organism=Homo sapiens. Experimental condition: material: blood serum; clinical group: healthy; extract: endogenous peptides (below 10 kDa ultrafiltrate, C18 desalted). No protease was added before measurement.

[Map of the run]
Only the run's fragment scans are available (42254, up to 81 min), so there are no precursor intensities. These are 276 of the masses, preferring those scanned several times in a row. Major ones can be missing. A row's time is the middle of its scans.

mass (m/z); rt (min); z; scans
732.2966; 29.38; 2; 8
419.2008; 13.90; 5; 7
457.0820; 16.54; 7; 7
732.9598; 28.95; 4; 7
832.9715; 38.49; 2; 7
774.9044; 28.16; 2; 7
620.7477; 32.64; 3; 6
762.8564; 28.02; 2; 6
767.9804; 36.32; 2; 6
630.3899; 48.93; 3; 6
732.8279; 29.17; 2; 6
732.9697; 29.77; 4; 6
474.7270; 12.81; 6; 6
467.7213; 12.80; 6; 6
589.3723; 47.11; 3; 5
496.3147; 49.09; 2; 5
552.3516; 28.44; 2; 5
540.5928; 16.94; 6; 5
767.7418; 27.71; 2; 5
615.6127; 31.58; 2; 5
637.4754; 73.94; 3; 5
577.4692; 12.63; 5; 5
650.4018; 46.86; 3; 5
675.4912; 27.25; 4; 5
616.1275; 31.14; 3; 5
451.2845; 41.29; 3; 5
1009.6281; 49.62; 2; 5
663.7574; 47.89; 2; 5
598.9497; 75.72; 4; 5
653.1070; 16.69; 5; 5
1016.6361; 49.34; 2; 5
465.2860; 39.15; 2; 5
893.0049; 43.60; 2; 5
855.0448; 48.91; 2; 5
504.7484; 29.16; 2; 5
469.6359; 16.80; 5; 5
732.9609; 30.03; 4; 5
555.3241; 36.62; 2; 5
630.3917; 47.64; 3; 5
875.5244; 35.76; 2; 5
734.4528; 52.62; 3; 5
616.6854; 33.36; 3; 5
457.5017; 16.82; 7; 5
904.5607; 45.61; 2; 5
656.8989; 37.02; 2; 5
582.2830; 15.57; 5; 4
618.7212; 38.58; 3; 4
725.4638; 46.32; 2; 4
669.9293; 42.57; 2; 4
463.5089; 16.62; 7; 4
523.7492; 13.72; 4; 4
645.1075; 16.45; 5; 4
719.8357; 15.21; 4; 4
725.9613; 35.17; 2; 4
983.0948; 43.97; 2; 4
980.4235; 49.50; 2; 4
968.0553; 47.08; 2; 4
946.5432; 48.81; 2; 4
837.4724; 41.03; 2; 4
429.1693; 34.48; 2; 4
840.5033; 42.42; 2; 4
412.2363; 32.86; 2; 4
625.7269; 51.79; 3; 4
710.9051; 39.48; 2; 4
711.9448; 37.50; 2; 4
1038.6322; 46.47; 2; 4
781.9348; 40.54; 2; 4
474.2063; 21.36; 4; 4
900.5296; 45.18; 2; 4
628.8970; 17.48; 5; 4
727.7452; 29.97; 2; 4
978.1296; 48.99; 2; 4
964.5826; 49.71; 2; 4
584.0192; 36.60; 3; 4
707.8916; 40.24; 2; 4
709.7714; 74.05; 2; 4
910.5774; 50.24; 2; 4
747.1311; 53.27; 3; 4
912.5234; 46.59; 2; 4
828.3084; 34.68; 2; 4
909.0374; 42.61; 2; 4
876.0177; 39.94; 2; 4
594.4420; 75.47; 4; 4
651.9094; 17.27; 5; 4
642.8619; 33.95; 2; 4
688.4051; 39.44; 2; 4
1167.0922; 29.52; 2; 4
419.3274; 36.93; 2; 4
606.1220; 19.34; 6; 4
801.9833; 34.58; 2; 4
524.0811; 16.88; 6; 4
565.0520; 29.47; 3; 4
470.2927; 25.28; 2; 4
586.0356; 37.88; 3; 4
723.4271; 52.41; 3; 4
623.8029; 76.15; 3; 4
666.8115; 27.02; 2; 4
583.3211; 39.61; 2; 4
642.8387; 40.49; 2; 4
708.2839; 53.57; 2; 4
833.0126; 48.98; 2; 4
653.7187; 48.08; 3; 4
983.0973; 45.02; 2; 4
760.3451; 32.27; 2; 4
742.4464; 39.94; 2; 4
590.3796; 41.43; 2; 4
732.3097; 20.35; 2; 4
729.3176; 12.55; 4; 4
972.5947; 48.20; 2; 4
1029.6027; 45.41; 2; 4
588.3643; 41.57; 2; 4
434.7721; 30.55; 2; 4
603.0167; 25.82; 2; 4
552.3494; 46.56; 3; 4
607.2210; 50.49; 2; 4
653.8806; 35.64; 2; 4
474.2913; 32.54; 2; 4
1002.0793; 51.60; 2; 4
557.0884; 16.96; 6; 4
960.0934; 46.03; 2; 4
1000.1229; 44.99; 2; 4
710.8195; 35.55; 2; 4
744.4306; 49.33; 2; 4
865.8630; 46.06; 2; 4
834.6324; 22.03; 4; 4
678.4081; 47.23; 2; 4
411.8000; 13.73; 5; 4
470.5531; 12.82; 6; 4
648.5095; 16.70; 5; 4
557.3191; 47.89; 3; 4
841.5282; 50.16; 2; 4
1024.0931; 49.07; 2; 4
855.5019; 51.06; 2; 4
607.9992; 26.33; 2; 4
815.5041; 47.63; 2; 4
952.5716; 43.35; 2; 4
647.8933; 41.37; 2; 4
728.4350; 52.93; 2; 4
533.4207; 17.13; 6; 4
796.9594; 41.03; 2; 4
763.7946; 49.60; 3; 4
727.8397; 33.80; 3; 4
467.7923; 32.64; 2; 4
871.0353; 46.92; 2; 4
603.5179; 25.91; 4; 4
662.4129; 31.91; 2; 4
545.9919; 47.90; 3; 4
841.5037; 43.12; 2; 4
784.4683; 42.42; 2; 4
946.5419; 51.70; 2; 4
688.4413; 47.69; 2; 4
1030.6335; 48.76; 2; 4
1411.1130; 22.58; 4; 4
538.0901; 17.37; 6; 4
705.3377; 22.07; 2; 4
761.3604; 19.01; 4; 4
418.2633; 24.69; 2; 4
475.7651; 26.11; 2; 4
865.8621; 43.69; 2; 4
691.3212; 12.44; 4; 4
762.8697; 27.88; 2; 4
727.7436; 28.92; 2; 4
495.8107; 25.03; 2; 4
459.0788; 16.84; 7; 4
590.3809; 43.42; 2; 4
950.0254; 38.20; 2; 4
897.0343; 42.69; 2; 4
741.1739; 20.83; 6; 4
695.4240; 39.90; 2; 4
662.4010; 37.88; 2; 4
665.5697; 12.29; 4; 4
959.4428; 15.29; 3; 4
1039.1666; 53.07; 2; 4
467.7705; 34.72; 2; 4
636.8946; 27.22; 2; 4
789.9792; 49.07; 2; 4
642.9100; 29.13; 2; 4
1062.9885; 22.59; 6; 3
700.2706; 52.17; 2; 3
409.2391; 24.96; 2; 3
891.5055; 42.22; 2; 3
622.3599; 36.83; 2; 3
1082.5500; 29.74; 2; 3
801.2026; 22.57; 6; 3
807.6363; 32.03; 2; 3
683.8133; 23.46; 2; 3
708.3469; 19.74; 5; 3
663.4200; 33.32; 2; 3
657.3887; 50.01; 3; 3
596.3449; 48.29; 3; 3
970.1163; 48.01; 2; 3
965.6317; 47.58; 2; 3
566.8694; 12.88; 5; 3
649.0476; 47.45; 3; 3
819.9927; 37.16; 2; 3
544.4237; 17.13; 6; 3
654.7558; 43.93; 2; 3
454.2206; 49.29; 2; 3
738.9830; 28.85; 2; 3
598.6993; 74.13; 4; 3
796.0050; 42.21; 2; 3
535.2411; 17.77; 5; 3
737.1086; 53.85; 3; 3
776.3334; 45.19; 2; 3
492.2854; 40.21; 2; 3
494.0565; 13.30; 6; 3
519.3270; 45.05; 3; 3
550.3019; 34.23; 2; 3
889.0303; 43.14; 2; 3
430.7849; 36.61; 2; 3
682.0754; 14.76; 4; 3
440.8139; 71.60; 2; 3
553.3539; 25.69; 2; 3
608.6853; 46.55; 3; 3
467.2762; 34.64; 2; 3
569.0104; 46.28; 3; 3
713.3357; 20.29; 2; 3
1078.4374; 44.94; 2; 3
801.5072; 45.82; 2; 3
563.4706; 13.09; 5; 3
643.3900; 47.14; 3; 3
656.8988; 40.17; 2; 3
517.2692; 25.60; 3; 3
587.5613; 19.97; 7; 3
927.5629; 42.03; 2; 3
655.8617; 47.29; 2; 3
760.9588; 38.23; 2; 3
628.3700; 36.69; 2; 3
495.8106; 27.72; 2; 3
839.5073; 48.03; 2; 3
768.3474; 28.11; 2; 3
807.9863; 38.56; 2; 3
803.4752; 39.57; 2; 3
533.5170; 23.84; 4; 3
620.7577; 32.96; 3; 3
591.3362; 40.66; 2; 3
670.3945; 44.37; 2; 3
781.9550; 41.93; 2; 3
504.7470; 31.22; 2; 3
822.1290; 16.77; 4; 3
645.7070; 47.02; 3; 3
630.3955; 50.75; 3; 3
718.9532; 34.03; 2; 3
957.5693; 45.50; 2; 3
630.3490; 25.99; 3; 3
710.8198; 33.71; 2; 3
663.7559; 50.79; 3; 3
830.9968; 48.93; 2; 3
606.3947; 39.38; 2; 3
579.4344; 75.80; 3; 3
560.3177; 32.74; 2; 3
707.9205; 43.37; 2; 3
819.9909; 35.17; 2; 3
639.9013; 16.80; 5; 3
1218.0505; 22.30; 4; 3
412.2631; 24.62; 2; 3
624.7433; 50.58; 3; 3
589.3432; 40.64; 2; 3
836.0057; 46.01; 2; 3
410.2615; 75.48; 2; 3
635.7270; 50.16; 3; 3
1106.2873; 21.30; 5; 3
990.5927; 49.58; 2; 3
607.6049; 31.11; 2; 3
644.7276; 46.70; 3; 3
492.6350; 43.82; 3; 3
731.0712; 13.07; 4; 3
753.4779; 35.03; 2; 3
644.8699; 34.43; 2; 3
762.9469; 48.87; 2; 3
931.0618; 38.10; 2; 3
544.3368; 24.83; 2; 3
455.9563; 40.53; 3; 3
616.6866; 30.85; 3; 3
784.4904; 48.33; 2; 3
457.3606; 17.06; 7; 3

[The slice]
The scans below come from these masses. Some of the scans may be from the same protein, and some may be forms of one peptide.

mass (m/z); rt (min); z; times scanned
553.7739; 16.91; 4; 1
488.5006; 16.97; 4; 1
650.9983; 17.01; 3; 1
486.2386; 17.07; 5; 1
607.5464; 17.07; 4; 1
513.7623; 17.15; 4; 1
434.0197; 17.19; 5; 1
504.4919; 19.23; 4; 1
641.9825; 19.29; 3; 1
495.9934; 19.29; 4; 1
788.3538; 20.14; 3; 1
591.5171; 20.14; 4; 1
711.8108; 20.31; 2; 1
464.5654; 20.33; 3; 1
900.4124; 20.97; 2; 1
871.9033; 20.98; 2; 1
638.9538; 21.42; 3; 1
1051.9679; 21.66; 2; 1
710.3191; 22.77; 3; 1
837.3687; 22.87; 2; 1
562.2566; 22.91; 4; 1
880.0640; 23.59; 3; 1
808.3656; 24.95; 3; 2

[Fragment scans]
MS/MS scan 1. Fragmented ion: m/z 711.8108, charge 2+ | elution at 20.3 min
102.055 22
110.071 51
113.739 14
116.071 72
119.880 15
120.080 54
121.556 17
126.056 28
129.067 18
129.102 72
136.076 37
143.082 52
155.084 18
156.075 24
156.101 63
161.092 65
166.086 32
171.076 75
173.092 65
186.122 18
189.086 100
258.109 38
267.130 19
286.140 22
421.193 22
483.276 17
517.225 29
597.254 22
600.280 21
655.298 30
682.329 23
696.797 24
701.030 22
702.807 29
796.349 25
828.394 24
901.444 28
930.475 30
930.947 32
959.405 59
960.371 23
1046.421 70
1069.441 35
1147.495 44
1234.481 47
Best match: TSSTSYNRGDSTF
Estimated confidence: very strong, 99%
Other contenders: none close
From: Fibrinogen alpha chain (FGA, P02671)
Annotation:
y1: 166.09
y2: 267.13
y6: 682.33
y7: 796.35
y8: 959.41
y10: 1147.50
b2: 189.09
b10: 1069.44
b2-H2O: 171.08
b3-H2O: 258.11
a2: 161.09
parent-H2O 2+: 702.81
immonium F: 120.08
immonium Y: 136.08

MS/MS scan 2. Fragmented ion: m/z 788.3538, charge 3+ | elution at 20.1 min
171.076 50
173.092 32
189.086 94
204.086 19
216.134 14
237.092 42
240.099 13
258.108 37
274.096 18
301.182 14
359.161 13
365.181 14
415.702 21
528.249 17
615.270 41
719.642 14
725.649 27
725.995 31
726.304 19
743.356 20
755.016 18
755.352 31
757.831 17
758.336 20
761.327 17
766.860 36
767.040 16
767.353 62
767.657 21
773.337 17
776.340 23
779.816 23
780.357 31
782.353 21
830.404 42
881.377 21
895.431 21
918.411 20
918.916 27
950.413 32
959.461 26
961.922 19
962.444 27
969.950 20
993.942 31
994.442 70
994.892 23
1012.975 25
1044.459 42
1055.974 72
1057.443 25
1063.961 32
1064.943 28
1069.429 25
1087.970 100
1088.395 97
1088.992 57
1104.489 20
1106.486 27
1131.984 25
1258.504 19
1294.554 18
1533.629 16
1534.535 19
Best match: TSSTSYNRGDSTFESKSYKM(+15.99)A
Estimated confidence: very strong, 99%
Other contenders: none close
From: Fibrinogen alpha chain (FGA, P02671)
Annotation:
y2: 237.09
y3: 365.18
y4: 528.25
y5: 615.27
y6: 743.36
y7: 830.40
y7 2+: 415.70
y8: 959.46
y16 2+: 950.41
y17 2+: 993.94
y18 2+: 1044.46
y19 2+: 1087.97
b2: 189.09
b10: 1069.43
b14: 1533.63
b17 2+: 918.41
b19 2+: 1063.96
y2-CH4SO: 173.09
y19-CH4SO 2+: 1055.97
b2-H2O: 171.08
b3-H2O: 258.11
b4-H2O: 359.16
parent-H2O 3+: 782.35
b17 2+ M+1: 918.92
y17 2+ M+1: 994.44

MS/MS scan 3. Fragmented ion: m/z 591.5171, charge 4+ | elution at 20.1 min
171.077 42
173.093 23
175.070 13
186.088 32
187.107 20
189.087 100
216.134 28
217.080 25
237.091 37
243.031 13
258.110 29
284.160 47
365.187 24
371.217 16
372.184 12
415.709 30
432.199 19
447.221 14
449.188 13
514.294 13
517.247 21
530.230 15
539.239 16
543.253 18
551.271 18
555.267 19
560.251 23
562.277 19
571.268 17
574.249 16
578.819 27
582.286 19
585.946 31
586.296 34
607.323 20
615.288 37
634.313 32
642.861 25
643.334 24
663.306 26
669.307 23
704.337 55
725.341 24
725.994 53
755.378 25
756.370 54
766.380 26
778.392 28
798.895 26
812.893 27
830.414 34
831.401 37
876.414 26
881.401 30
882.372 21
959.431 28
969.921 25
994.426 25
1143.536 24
The same neutral mass as scan 2, in a different charge state and at about the same time. Recurring here: scan 2's b2, y2, y3, y7 and y7 2+.
Best match: TSSTSYNRGDSTFESKSYKM(+15.99)A
Estimated confidence: strong, 90%
Other contenders: none close
From: Fibrinogen alpha chain (FGA, P02671)
Annotation:
y2: 237.09
y3: 365.19
y5: 615.29
y6 2+: 372.18
y7: 830.41
y7 2+: 415.71
y8: 959.43
y11 3+: 432.20
b2: 189.09
y2-CH4SO: 173.09
b2-H2O: 171.08
b3-H2O: 258.11

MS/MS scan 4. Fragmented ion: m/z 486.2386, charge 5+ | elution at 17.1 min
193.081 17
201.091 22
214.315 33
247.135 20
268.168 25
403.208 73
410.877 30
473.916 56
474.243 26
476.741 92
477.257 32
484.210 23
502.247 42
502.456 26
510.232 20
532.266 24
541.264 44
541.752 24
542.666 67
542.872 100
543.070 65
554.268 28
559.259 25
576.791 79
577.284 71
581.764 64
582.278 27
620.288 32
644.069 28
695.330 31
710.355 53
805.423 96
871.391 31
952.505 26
Best match: NTKESSSHHPGIAEFPSRGKSSS
Estimated confidence: strong, 90%
Other contenders: none close
From: Fibrinogen alpha chain (FGA, P02671)
Annotation:
y2: 193.08
y8: 805.42
y8 2+: 403.21
y9 2+: 476.74
y10 2+: 541.26
y11 2+: 576.79
y14 2+: 710.36
y14 3+: 473.92
y20 3+: 695.33
b8: 871.39
b11 2+: 581.76
y10-H2O 2+: 532.27

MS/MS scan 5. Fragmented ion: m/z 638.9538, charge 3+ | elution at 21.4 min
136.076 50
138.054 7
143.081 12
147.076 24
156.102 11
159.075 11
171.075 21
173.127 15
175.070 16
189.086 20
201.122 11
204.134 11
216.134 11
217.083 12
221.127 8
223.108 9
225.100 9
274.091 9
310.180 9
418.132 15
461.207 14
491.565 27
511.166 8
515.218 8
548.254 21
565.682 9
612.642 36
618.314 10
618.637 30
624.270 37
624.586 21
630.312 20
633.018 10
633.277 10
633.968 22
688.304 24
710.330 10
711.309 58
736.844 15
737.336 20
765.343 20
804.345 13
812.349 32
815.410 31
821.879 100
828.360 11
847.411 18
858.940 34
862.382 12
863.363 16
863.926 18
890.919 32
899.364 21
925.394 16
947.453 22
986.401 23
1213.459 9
Best match: SSYSKQFTSSTSYNRGD
Estimated confidence: strong, 90%
Other contenders: none close
From: Fibrinogen alpha chain (FGA, P02671)
Annotation:
y4: 461.21
y5: 624.27
y6: 711.31
y7: 812.35
y9: 986.40
b2: 175.07
y13-H2O 2+: 736.84
y13-NH3 2+: 737.34
y15-NH3 2+: 862.38
a2: 147.08
parent-NH3 3+: 633.28
immonium Y: 136.08

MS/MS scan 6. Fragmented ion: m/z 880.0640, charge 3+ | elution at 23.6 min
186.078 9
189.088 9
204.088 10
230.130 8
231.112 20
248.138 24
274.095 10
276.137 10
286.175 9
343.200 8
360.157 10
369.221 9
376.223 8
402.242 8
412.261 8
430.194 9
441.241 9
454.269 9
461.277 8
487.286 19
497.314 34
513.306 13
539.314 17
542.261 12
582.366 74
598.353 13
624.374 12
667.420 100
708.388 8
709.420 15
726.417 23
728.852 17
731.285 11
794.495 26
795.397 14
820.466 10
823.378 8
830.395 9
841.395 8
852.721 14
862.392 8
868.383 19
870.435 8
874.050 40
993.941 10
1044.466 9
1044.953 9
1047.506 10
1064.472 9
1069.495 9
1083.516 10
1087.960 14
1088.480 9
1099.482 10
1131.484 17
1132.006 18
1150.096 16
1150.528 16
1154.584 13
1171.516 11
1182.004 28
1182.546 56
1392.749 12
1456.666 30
Against scan 2, this peptide measures about 275.13 Da heavier. The peaks in common include scan 2's y7, y17 2+, y18 2+ and y19 2+.
Best match: QFTSSTSYNRGDSTFESKSYKM(+15.99)A
Estimated confidence: weak, 60%
Other contenders: something unlisted (weak, 40%)
From: Fibrinogen alpha chain (FGA, P02671), if the peptide is right
Annotation:
y7: 830.40
y17 2+: 993.94
y18 2+: 1044.47
y19 2+: 1087.96
y20 2+: 1131.48
y21 2+: 1182.00
b2: 276.14
y9-H2O: 1088.48
b3-NH3: 360.16
a2: 248.14
parent-H2O 3+: 874.05

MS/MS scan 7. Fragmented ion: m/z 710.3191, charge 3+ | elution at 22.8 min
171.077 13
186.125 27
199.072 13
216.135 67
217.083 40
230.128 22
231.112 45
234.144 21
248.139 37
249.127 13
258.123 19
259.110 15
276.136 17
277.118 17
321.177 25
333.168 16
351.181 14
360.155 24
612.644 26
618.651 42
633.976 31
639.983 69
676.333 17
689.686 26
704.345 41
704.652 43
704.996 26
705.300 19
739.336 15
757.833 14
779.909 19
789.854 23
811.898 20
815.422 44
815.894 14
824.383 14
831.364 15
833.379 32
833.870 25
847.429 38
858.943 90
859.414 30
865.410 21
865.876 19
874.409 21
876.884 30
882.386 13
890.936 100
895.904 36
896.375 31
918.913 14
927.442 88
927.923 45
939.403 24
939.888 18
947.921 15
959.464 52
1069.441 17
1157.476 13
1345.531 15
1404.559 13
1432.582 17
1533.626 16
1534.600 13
Best match: QFTSSTSYNRGDSTFESKS
Estimated confidence: strong, 90%
Other contenders: none close
From: Fibrinogen alpha chain (FGA, P02671)
Annotation:
y2: 234.14
y3: 321.18
y14 2+: 789.85
y15 2+: 833.38
y16 2+: 876.88
b2: 276.14
b7: 739.34
y2-H2O: 216.14
y8-H2O: 882.39
y9-H2O: 939.40
y17-NH3 2+: 918.91
b2-H2O: 258.12
b2-NH3: 259.11
b3-NH3: 360.16
b14-H2O 2+: 757.83
b15-H2O 2+: 831.36
b16-NH3 2+: 896.38
b17-NH3 2+: 939.89
a2: 248.14
parent-NH3 3+: 704.65

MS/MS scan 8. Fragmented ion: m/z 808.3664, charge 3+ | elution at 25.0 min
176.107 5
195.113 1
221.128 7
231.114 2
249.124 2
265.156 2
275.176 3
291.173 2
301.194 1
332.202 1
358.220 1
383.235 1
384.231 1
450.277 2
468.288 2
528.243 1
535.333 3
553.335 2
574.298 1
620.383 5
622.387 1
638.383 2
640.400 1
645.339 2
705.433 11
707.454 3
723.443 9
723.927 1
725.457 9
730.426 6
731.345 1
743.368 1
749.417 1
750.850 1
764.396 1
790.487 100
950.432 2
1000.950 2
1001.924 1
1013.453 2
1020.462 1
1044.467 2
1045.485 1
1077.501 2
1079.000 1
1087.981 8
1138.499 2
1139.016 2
Best match: FTSSTSYNRGDSTFESKSYKM
Estimated confidence: strong, 90%
Other contenders: none close
From: Fibrinogen alpha chain (FGA, P02671)
Annotation:
y4: 528.24
y6: 743.37
y16 2+: 950.43
y17 2+: 1000.95
y19 2+: 1087.98
y20 2+: 1138.50
b2: 249.12
b9: 1044.47
y19-H2O 2+: 1079.00
b2-H2O: 231.11
a2: 221.13

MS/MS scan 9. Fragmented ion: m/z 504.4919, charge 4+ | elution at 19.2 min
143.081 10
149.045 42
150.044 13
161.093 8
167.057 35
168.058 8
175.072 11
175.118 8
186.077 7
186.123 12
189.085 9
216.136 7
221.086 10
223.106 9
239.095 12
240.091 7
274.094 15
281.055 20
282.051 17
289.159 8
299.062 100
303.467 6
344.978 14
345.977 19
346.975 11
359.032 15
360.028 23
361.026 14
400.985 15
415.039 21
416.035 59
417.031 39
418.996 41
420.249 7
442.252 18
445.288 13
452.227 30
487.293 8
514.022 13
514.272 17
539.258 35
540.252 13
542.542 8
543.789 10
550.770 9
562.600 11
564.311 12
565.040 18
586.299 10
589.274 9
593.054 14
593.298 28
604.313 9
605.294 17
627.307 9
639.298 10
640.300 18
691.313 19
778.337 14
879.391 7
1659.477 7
Best match: GKSSSYSKQFTSSTSYNR
Estimated confidence: strong, 90%
Other contenders: none close
From: Fibrinogen alpha chain (FGA, P02671)
Annotation:
y1: 175.12
y2: 289.16
y3: 452.23
y4: 539.26
y5: 640.30
b2: 186.12
b10 2+: 550.77

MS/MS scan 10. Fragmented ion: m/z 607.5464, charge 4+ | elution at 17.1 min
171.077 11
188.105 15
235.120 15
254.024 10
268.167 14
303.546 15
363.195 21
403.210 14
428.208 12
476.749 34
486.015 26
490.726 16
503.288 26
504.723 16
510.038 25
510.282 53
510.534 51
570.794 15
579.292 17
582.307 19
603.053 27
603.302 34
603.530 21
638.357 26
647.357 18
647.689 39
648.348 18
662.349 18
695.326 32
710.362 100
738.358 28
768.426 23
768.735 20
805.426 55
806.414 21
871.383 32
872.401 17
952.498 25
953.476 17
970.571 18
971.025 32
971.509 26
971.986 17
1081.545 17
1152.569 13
Same neutral mass as scan 4, in a different charge state and at about the same time. Recurring here: scan 4's b8, y8, y8 2+, y9 2+, y14 2+ and y20 3+.
Best match: NTKESSSHHPGIAEFPSRGKSSS
Estimated confidence: strong, 90%
Other contenders: none close
From: Fibrinogen alpha chain (FGA, P02671)
Annotation:
y8: 805.43
y8 2+: 403.21
y9: 952.50
y9 2+: 476.75
y10: 1081.55
y11: 1152.57
y14 2+: 710.36
y20 3+: 695.33
b8: 871.38
b9 2+: 504.72
b14 2+: 738.36
a2: 188.11
parent-H2O 4+: 603.05
parent-NH3 4+: 603.30
internal PGI: 268.17

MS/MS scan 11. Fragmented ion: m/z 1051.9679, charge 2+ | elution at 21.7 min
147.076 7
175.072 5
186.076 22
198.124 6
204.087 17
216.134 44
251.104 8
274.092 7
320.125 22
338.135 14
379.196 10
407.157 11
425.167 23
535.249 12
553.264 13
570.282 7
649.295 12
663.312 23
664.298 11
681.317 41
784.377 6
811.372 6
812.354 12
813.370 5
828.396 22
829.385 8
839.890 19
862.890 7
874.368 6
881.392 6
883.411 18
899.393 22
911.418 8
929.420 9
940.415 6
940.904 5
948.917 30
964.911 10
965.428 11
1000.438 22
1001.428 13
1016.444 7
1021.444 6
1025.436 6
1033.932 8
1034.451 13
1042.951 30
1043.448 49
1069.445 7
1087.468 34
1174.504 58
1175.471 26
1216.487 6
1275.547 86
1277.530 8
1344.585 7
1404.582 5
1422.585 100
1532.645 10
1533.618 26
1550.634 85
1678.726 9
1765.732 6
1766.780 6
Against scan 5, the neutral mass is about 188.08 Da heavier. The peaks in common include scan 5's b2. Shifted by that mass: that scan's y4 to 649.30 (y6 here), y5 to 812.35 (y7 here), y6 to 899.39 (y8 here), y7 to 1000.44 (y9 here), y9 to 1174.50 (y11 here).
Best match: SSYSKQFTSSTSYNRGDST
Estimated confidence: very strong, 99%
Other contenders: none close
From: Fibrinogen alpha chain (FGA, P02671)
Annotation:
y5: 535.25
y6: 649.30
y7: 812.35
y8: 899.39
y9: 1000.44
y10: 1087.47
y11: 1174.50
y12: 1275.55
y15 2+: 839.89
y16 2+: 883.41
b2: 175.07
b3: 338.14
b4: 425.17
b5: 553.26
b6: 681.32
b7: 828.40
b15 2+: 862.89
b17 2+: 948.92
y8-H2O: 881.39
y10-H2O: 1069.45
y13-H2O: 1404.58
y14-H2O: 1532.65
b3-H2O: 320.13
b4-H2O: 407.16
b6-H2O: 663.31
b6-NH3: 664.30
b7-NH3: 811.37
b8-H2O: 911.42
b17-NH3 2+: 940.42
a2: 147.08
parent-H2O 2+: 1042.95
parent-NH3 2+: 1043.45
internal SK-H2O: 198.12
internal SK: 216.13
internal SY: 251.10
internal YSK: 379.20

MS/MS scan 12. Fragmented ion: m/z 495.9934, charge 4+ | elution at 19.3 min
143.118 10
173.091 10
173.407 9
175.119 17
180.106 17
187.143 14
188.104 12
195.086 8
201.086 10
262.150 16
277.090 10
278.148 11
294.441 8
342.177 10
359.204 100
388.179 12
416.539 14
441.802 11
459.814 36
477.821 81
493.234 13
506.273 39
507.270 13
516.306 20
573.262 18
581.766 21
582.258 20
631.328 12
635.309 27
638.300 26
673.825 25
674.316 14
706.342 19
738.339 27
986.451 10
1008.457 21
Against scan 10, the neutral mass is about 446.21 Da lighter. Moved by the same mass, divided by the ion's charge: that scan's y8 to 359.20 (y3 here), y8 2+ to 180.11 (y3 2+ here), y9 to 506.27 (y4 here), y11 to 706.34 (y6 here).
Best match: NTKESSSHHPGIAEFPSR
Estimated confidence: strong, 90%
Other contenders: none close
From: Fibrinogen alpha chain (FGA, P02671)
Annotation:
y1: 175.12
y2: 262.15
y3: 359.20
y3 2+: 180.11
y4: 506.27
y5: 635.31
y6: 706.34
b9: 1008.46
b11 2+: 581.77
b11 3+: 388.18
b12 2+: 638.30
b13 2+: 673.83
b14 2+: 738.34
y3-NH3: 342.18
b11-NH3 2+: 573.26
a2: 188.10
internal AE-CO: 173.09
internal AE: 201.09

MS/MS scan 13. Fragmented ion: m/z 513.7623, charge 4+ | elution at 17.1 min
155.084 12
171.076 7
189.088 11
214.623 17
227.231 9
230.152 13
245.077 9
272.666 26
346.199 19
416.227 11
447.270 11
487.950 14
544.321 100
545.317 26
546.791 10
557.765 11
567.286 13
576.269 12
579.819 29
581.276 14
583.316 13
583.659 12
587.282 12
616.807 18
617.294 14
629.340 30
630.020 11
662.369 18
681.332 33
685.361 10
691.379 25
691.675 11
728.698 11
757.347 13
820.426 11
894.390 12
Best match: TKESSSHHPGIAEFPSRGK
Estimated confidence: strong, 90%
Other contenders: none close
From: Fibrinogen alpha chain (FGA, P02671)
Annotation:
y4: 447.27
y5: 544.32
y5 2+: 272.67
y6: 691.38
y6 2+: 346.20
y7: 820.43
y11 2+: 579.82
b2: 230.15
b7: 757.35
b8: 894.39
b11 2+: 581.28
b12 2+: 616.81
b13 2+: 681.33
internal PG: 155.08

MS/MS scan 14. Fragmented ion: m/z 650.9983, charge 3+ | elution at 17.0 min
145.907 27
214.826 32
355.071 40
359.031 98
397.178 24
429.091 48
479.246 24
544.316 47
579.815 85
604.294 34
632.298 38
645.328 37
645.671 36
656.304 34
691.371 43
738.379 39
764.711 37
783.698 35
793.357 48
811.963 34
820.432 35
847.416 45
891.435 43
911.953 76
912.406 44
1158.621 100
Against scan 13, the neutral mass is about 101.05 Da lighter. Shared peaks include that scan's y5, y7 and y11 2+. Shifted by that mass: scan 13's b7 to 656.30 (b6 here), b8 to 793.36 (b7 here).
Best match: KESSSHHPGIAEFPSRGK
Estimated confidence: strong, 90%
Other contenders: none close
From: Fibrinogen alpha chain (FGA, P02671)
Annotation:
y5: 544.32
y7: 820.43
y11: 1158.62
y11 2+: 579.82
y16 2+: 847.42
y17 2+: 911.95
b6: 656.30
b7: 793.36
b7 2+: 397.18
parent-NH3 3+: 645.33

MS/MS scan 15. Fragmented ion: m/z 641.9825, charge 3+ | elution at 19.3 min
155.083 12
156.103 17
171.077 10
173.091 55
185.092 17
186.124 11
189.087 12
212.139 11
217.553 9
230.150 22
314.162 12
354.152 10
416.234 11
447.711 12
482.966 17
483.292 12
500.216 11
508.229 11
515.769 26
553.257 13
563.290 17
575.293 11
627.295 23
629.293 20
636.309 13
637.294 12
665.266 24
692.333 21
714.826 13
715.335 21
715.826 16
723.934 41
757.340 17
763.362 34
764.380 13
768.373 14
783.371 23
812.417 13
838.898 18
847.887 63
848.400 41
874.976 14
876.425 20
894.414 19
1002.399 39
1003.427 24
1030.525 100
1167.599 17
Compared with scan 13, this peptide measures about 128.09 Da lighter. Recurring here: that scan's b2 and b7. Moved by the same mass, divided by the ion's charge: that scan's y6 to 563.29 (y5 here), y7 to 692.33 (y6 here), y11 2+ to 515.77 (y10 2+ here).
Best match: TKESSSHHPGIAEFPSRG
Estimated confidence: strong, 90%
Other contenders: none close
From: Fibrinogen alpha chain (FGA, P02671)
Annotation:
y5: 563.29
y6: 692.33
y7: 763.36
y10: 1030.53
y10 2+: 515.77
y11: 1167.60
y15 2+: 783.37
y16 2+: 847.89
b2: 230.15
b7: 757.34
b8: 894.41
b8 2+: 447.71
y11-H2O 2+: 575.29
y16-H2O 2+: 838.90
b2-H2O: 212.14
parent-NH3 3+: 636.31
internal PS: 185.09

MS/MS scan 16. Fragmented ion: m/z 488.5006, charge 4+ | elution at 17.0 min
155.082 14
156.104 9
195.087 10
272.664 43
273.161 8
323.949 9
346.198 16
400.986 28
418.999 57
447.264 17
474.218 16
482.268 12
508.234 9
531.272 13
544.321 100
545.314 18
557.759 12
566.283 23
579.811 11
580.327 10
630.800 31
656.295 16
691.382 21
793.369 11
Same neutral mass as scan 14, in a different charge state and at about the same time. Shared peaks include that scan's b6, b7, y5 and y11 2+.
Best match: KESSSHHPGIAEFPSRGK
Estimated confidence: strong, 90%
Other contenders: none close
From: Fibrinogen alpha chain (FGA, P02671)
Annotation:
y4: 447.26
y5: 544.32
y5 2+: 272.66
y6: 691.38
y6 2+: 346.20
y11 2+: 579.81
b6: 656.30
b7: 793.37
b9 2+: 474.22
b11 2+: 566.28
b12 2+: 630.80
b11-NH3 2+: 557.76
internal PG: 155.08

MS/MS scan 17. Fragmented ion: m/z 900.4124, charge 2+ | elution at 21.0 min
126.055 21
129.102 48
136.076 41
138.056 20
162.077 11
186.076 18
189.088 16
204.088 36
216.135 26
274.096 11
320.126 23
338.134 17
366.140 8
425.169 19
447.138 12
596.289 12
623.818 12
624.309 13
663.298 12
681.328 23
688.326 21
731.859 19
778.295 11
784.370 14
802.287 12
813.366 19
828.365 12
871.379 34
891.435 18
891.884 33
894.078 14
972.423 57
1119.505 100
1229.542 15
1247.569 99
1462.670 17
Compared with scan 11, this peptide measures about 303.11 Da lighter. Shared peaks include scan 11's b3, b4 and b6. Moved by the same mass, divided by the ion's charge: scan 11's y8 to 596.29 (y5 here), y10 to 784.37 (y7 here), y11 to 871.38 (y8 here), y12 to 972.42 (y9 here), y15 2+ to 688.33 (y12 2+ here).
Best match: SSYSKQFTSSTSYNRG
Estimated confidence: very strong, 99%
Other contenders: none close
From: Fibrinogen alpha chain (FGA, P02671)
Annotation:
y5: 596.29
y7: 784.37
y8: 871.38
y9: 972.42
y10: 1119.51
y11: 1247.57
y12 2+: 688.33
y13: 1462.67
y13 2+: 731.86
y14 2+: 813.37
b3: 338.13
b4: 425.17
b6: 681.33
y11-H2O: 1229.54
b3-H2O: 320.13
b6-H2O: 663.30
parent-NH3 2+: 891.88
internal TS: 189.09
internal SK: 216.14
immonium Y: 136.08

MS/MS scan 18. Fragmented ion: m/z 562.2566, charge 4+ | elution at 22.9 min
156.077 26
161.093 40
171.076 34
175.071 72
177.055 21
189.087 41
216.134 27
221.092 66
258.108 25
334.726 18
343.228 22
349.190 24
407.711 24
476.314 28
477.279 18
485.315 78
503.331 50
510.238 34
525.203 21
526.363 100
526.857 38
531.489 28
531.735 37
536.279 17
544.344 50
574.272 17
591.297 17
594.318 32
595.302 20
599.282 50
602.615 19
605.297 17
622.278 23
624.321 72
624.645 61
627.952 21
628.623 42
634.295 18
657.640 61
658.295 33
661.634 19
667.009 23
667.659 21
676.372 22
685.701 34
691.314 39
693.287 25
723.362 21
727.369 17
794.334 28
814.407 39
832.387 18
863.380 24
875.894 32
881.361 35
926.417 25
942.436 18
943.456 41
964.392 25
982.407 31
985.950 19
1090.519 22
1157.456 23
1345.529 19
Best match: SSTSYNRGDSTFESKSYKMA
Estimated confidence: very strong, 99%
Other contenders: none close
From: Fibrinogen alpha chain (FGA, P02671)
Annotation:
y2: 221.09
y3: 349.19
y5: 599.28
y6: 727.37
y7: 814.41
y7 2+: 407.71
y8: 943.46
y9: 1090.52
y15 3+: 574.27
y16 2+: 942.44
y16 3+: 628.62
y17 2+: 985.95
y17 3+: 657.64
y18 3+: 691.31
b2: 175.07
y8-NH3: 926.42
b3-H2O: 258.11
internal SYKM: 510.24

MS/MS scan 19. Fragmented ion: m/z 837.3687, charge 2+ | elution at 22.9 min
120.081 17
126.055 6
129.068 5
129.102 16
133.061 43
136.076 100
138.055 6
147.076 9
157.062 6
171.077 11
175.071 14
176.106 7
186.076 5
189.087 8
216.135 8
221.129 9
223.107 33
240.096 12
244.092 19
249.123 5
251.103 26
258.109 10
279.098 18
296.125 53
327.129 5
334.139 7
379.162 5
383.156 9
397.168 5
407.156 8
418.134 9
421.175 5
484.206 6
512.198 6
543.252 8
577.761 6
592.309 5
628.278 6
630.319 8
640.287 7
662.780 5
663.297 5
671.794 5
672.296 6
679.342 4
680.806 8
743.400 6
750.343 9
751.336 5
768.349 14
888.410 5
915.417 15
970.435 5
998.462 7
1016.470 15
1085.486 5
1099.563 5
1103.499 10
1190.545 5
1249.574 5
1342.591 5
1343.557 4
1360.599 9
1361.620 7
Best match: SSSYSKQFTSSTSYN
Estimated confidence: very strong, 99%
Other contenders: none close
From: Fibrinogen alpha chain (FGA, P02671)
Annotation:
y1: 133.06
y2: 296.13
y3: 383.16
y4: 484.21
y11: 1249.57
y13 2+: 750.34
b2: 175.07
b5: 512.20
b6: 640.29
b7: 768.35
b8: 915.42
b9: 1016.47
b10: 1103.50
b11: 1190.55
y2-NH3: 279.10
b2-H2O: 157.06
b3-H2O: 244.09
b4-H2O: 407.16
b7-NH3: 751.34
b9-H2O: 998.46
b10-H2O: 1085.49
b10-H2O 2+: 543.25
b13-H2O: 1360.60
b13-H2O 2+: 680.81
a2: 147.08
internal TS-H2O: 171.08
internal TS: 189.09
internal SK: 216.14
internal FT-CO: 221.13
internal SY-CO: 223.11
internal FT: 249.12
internal SY: 251.10
immonium F: 120.08
immonium Y: 136.08

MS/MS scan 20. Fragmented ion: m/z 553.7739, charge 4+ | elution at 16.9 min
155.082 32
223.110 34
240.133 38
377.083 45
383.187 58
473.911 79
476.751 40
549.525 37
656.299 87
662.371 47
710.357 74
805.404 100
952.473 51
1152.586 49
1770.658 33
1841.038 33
Compared with scan 10, the neutral mass is about 215.09 Da lighter. Shared peaks include scan 10's y9 2+, y11 and y14 2+. Shifted by that mass: scan 10's b8 to 656.30 (b6 here).
Best match: KESSSHHPGIAEFPSRGKSSS
Estimated confidence: strong, 90%
Other contenders: none close
From: Fibrinogen alpha chain (FGA, P02671)
Annotation:
y8: 805.40
y9: 952.47
y9 2+: 476.75
y11: 1152.59
y14 2+: 710.36
y14 3+: 473.91
b6: 656.30
b2-H2O: 240.13
parent-NH3 4+: 549.53
internal PG: 155.08

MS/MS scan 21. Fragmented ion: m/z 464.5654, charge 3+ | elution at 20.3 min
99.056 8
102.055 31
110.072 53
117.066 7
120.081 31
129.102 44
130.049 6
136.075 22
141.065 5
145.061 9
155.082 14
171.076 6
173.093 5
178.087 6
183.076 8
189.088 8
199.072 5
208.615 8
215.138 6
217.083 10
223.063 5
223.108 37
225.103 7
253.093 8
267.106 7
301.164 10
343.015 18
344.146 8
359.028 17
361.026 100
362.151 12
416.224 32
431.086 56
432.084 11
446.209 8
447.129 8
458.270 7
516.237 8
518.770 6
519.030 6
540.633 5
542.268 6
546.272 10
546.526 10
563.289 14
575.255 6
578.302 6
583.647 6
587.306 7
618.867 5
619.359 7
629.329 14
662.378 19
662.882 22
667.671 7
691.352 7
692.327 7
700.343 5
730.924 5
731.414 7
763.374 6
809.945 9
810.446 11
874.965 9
Against scan 15, this peptide measures about 532.25 Da lighter. Recurring here: scan 15's y5, y6 and y7.
Best match: SHHPGIAEFPSRG
Estimated confidence: very strong, 99%
Other contenders: none close
From: Fibrinogen alpha chain (FGA, P02671)
Annotation:
y4: 416.22
y4 2+: 208.62
y5: 563.29
y6: 692.33
y7: 763.37
b3: 362.15
b5: 516.24
b7: 700.34
y3-H2O: 301.16
y5-NH3: 546.27
b3-H2O: 344.15
immonium E: 102.06
immonium H: 110.07
immonium F: 120.08

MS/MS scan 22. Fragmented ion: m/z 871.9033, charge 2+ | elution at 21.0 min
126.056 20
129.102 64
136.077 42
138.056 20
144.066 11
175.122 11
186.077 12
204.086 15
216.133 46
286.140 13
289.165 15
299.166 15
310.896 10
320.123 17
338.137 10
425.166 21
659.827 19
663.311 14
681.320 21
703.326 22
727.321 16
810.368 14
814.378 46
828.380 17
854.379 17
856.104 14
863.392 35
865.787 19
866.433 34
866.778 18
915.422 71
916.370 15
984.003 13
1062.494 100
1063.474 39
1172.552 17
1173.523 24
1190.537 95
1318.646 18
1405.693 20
Compared with scan 17, the neutral mass is about 57.02 Da lighter. The peaks in common include that scan's b3, b4 and b6. Moved by the same mass, divided by the ion's charge: scan 17's y8 to 814.38 (y7 here), y9 to 915.42 (y8 here), y10 to 1062.49 (y9 here), y11 to 1190.54 (y10 here), y12 2+ to 659.83 (y11 2+ here).
Best match: SSYSKQFTSSTSYNR
Estimated confidence: very strong, 99%
Other contenders: none close
From: Fibrinogen alpha chain (FGA, P02671)
Annotation:
y1: 175.12
y2: 289.17
y7: 814.38
y8: 915.42
y9: 1062.49
y10: 1190.54
y11: 1318.65
y11 2+: 659.83
y12: 1405.69
y12 2+: 703.33
b3: 338.14
b4: 425.17
b6: 681.32
b7: 828.38
y10-H2O: 1172.55
y10-NH3: 1173.52
b3-H2O: 320.12
b6-H2O: 663.31
b7-H2O: 810.37
parent-NH3 2+: 863.39
internal SK: 216.13
immonium Y: 136.08

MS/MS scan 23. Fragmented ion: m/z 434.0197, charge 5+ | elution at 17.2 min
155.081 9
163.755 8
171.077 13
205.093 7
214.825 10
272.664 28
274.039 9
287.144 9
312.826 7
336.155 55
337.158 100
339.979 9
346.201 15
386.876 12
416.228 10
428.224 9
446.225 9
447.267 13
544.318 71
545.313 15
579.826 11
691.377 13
Compared with scan 13, the neutral mass is about 114.04 Da heavier. Recurring here: scan 13's y4, y5, y5 2+, y6, y6 2+ and y11 2+.
Best match: NTKESSSHHPGIAEFPSRGK
Estimated confidence: weak, 60%
Other contenders: something unlisted (weak, 40%)
From: Fibrinogen alpha chain (FGA, P02671), if the peptide is right
Annotation:
y4: 447.27
y5: 544.32
y5 2+: 272.66
y6: 691.38
y6 2+: 346.20
y11 2+: 579.83
y11 3+: 386.88
internal TKES: 446.23

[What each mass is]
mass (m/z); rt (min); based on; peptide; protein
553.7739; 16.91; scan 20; KESSSHHPGIAEFPSRGKSSS; FGA
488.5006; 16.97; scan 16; KESSSHHPGIAEFPSRGK; FGA
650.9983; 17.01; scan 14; KESSSHHPGIAEFPSRGK; FGA
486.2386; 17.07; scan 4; NTKESSSHHPGIAEFPSRGKSSS; FGA
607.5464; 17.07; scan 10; NTKESSSHHPGIAEFPSRGKSSS; FGA
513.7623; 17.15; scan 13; TKESSSHHPGIAEFPSRGK; FGA
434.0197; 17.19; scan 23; NTKESSSHHPGIAEFPSRGK (uncertain); FGA, if the peptide is right
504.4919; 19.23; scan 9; GKSSSYSKQFTSSTSYNR; FGA
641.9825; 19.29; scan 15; TKESSSHHPGIAEFPSRG; FGA
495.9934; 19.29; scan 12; NTKESSSHHPGIAEFPSR; FGA
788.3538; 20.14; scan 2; TSSTSYNRGDSTFESKSYKM(+15.99)A; FGA
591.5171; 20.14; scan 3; TSSTSYNRGDSTFESKSYKM(+15.99)A; FGA
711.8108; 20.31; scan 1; TSSTSYNRGDSTF; FGA
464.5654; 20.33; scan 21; SHHPGIAEFPSRG; FGA
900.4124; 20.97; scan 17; SSYSKQFTSSTSYNRG; FGA
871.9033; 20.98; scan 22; SSYSKQFTSSTSYNR; FGA
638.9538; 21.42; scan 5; SSYSKQFTSSTSYNRGD; FGA
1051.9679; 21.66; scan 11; SSYSKQFTSSTSYNRGDST; FGA
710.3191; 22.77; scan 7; QFTSSTSYNRGDSTFESKS; FGA
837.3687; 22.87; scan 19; SSSYSKQFTSSTSYN; FGA
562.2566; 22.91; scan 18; SSTSYNRGDSTFESKSYKMA; FGA
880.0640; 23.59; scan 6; QFTSSTSYNRGDSTFESKSYKM(+15.99)A (uncertain); FGA, if the peptide is right
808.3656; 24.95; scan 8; FTSSTSYNRGDSTFESKSYKM; FGA

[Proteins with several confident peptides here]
- Scans 1, 2, 3, 4, 5, 7, 8, 9, 10, 11, 12, 13, 14, 15, 16, 17, 18, 19, 20, 21 and 22: 18 peptides of Fibrinogen alpha chain (FGA, P02671). These scans cover residues 556-604 of its 866 residues. Scans 6 and 23 may belong here too.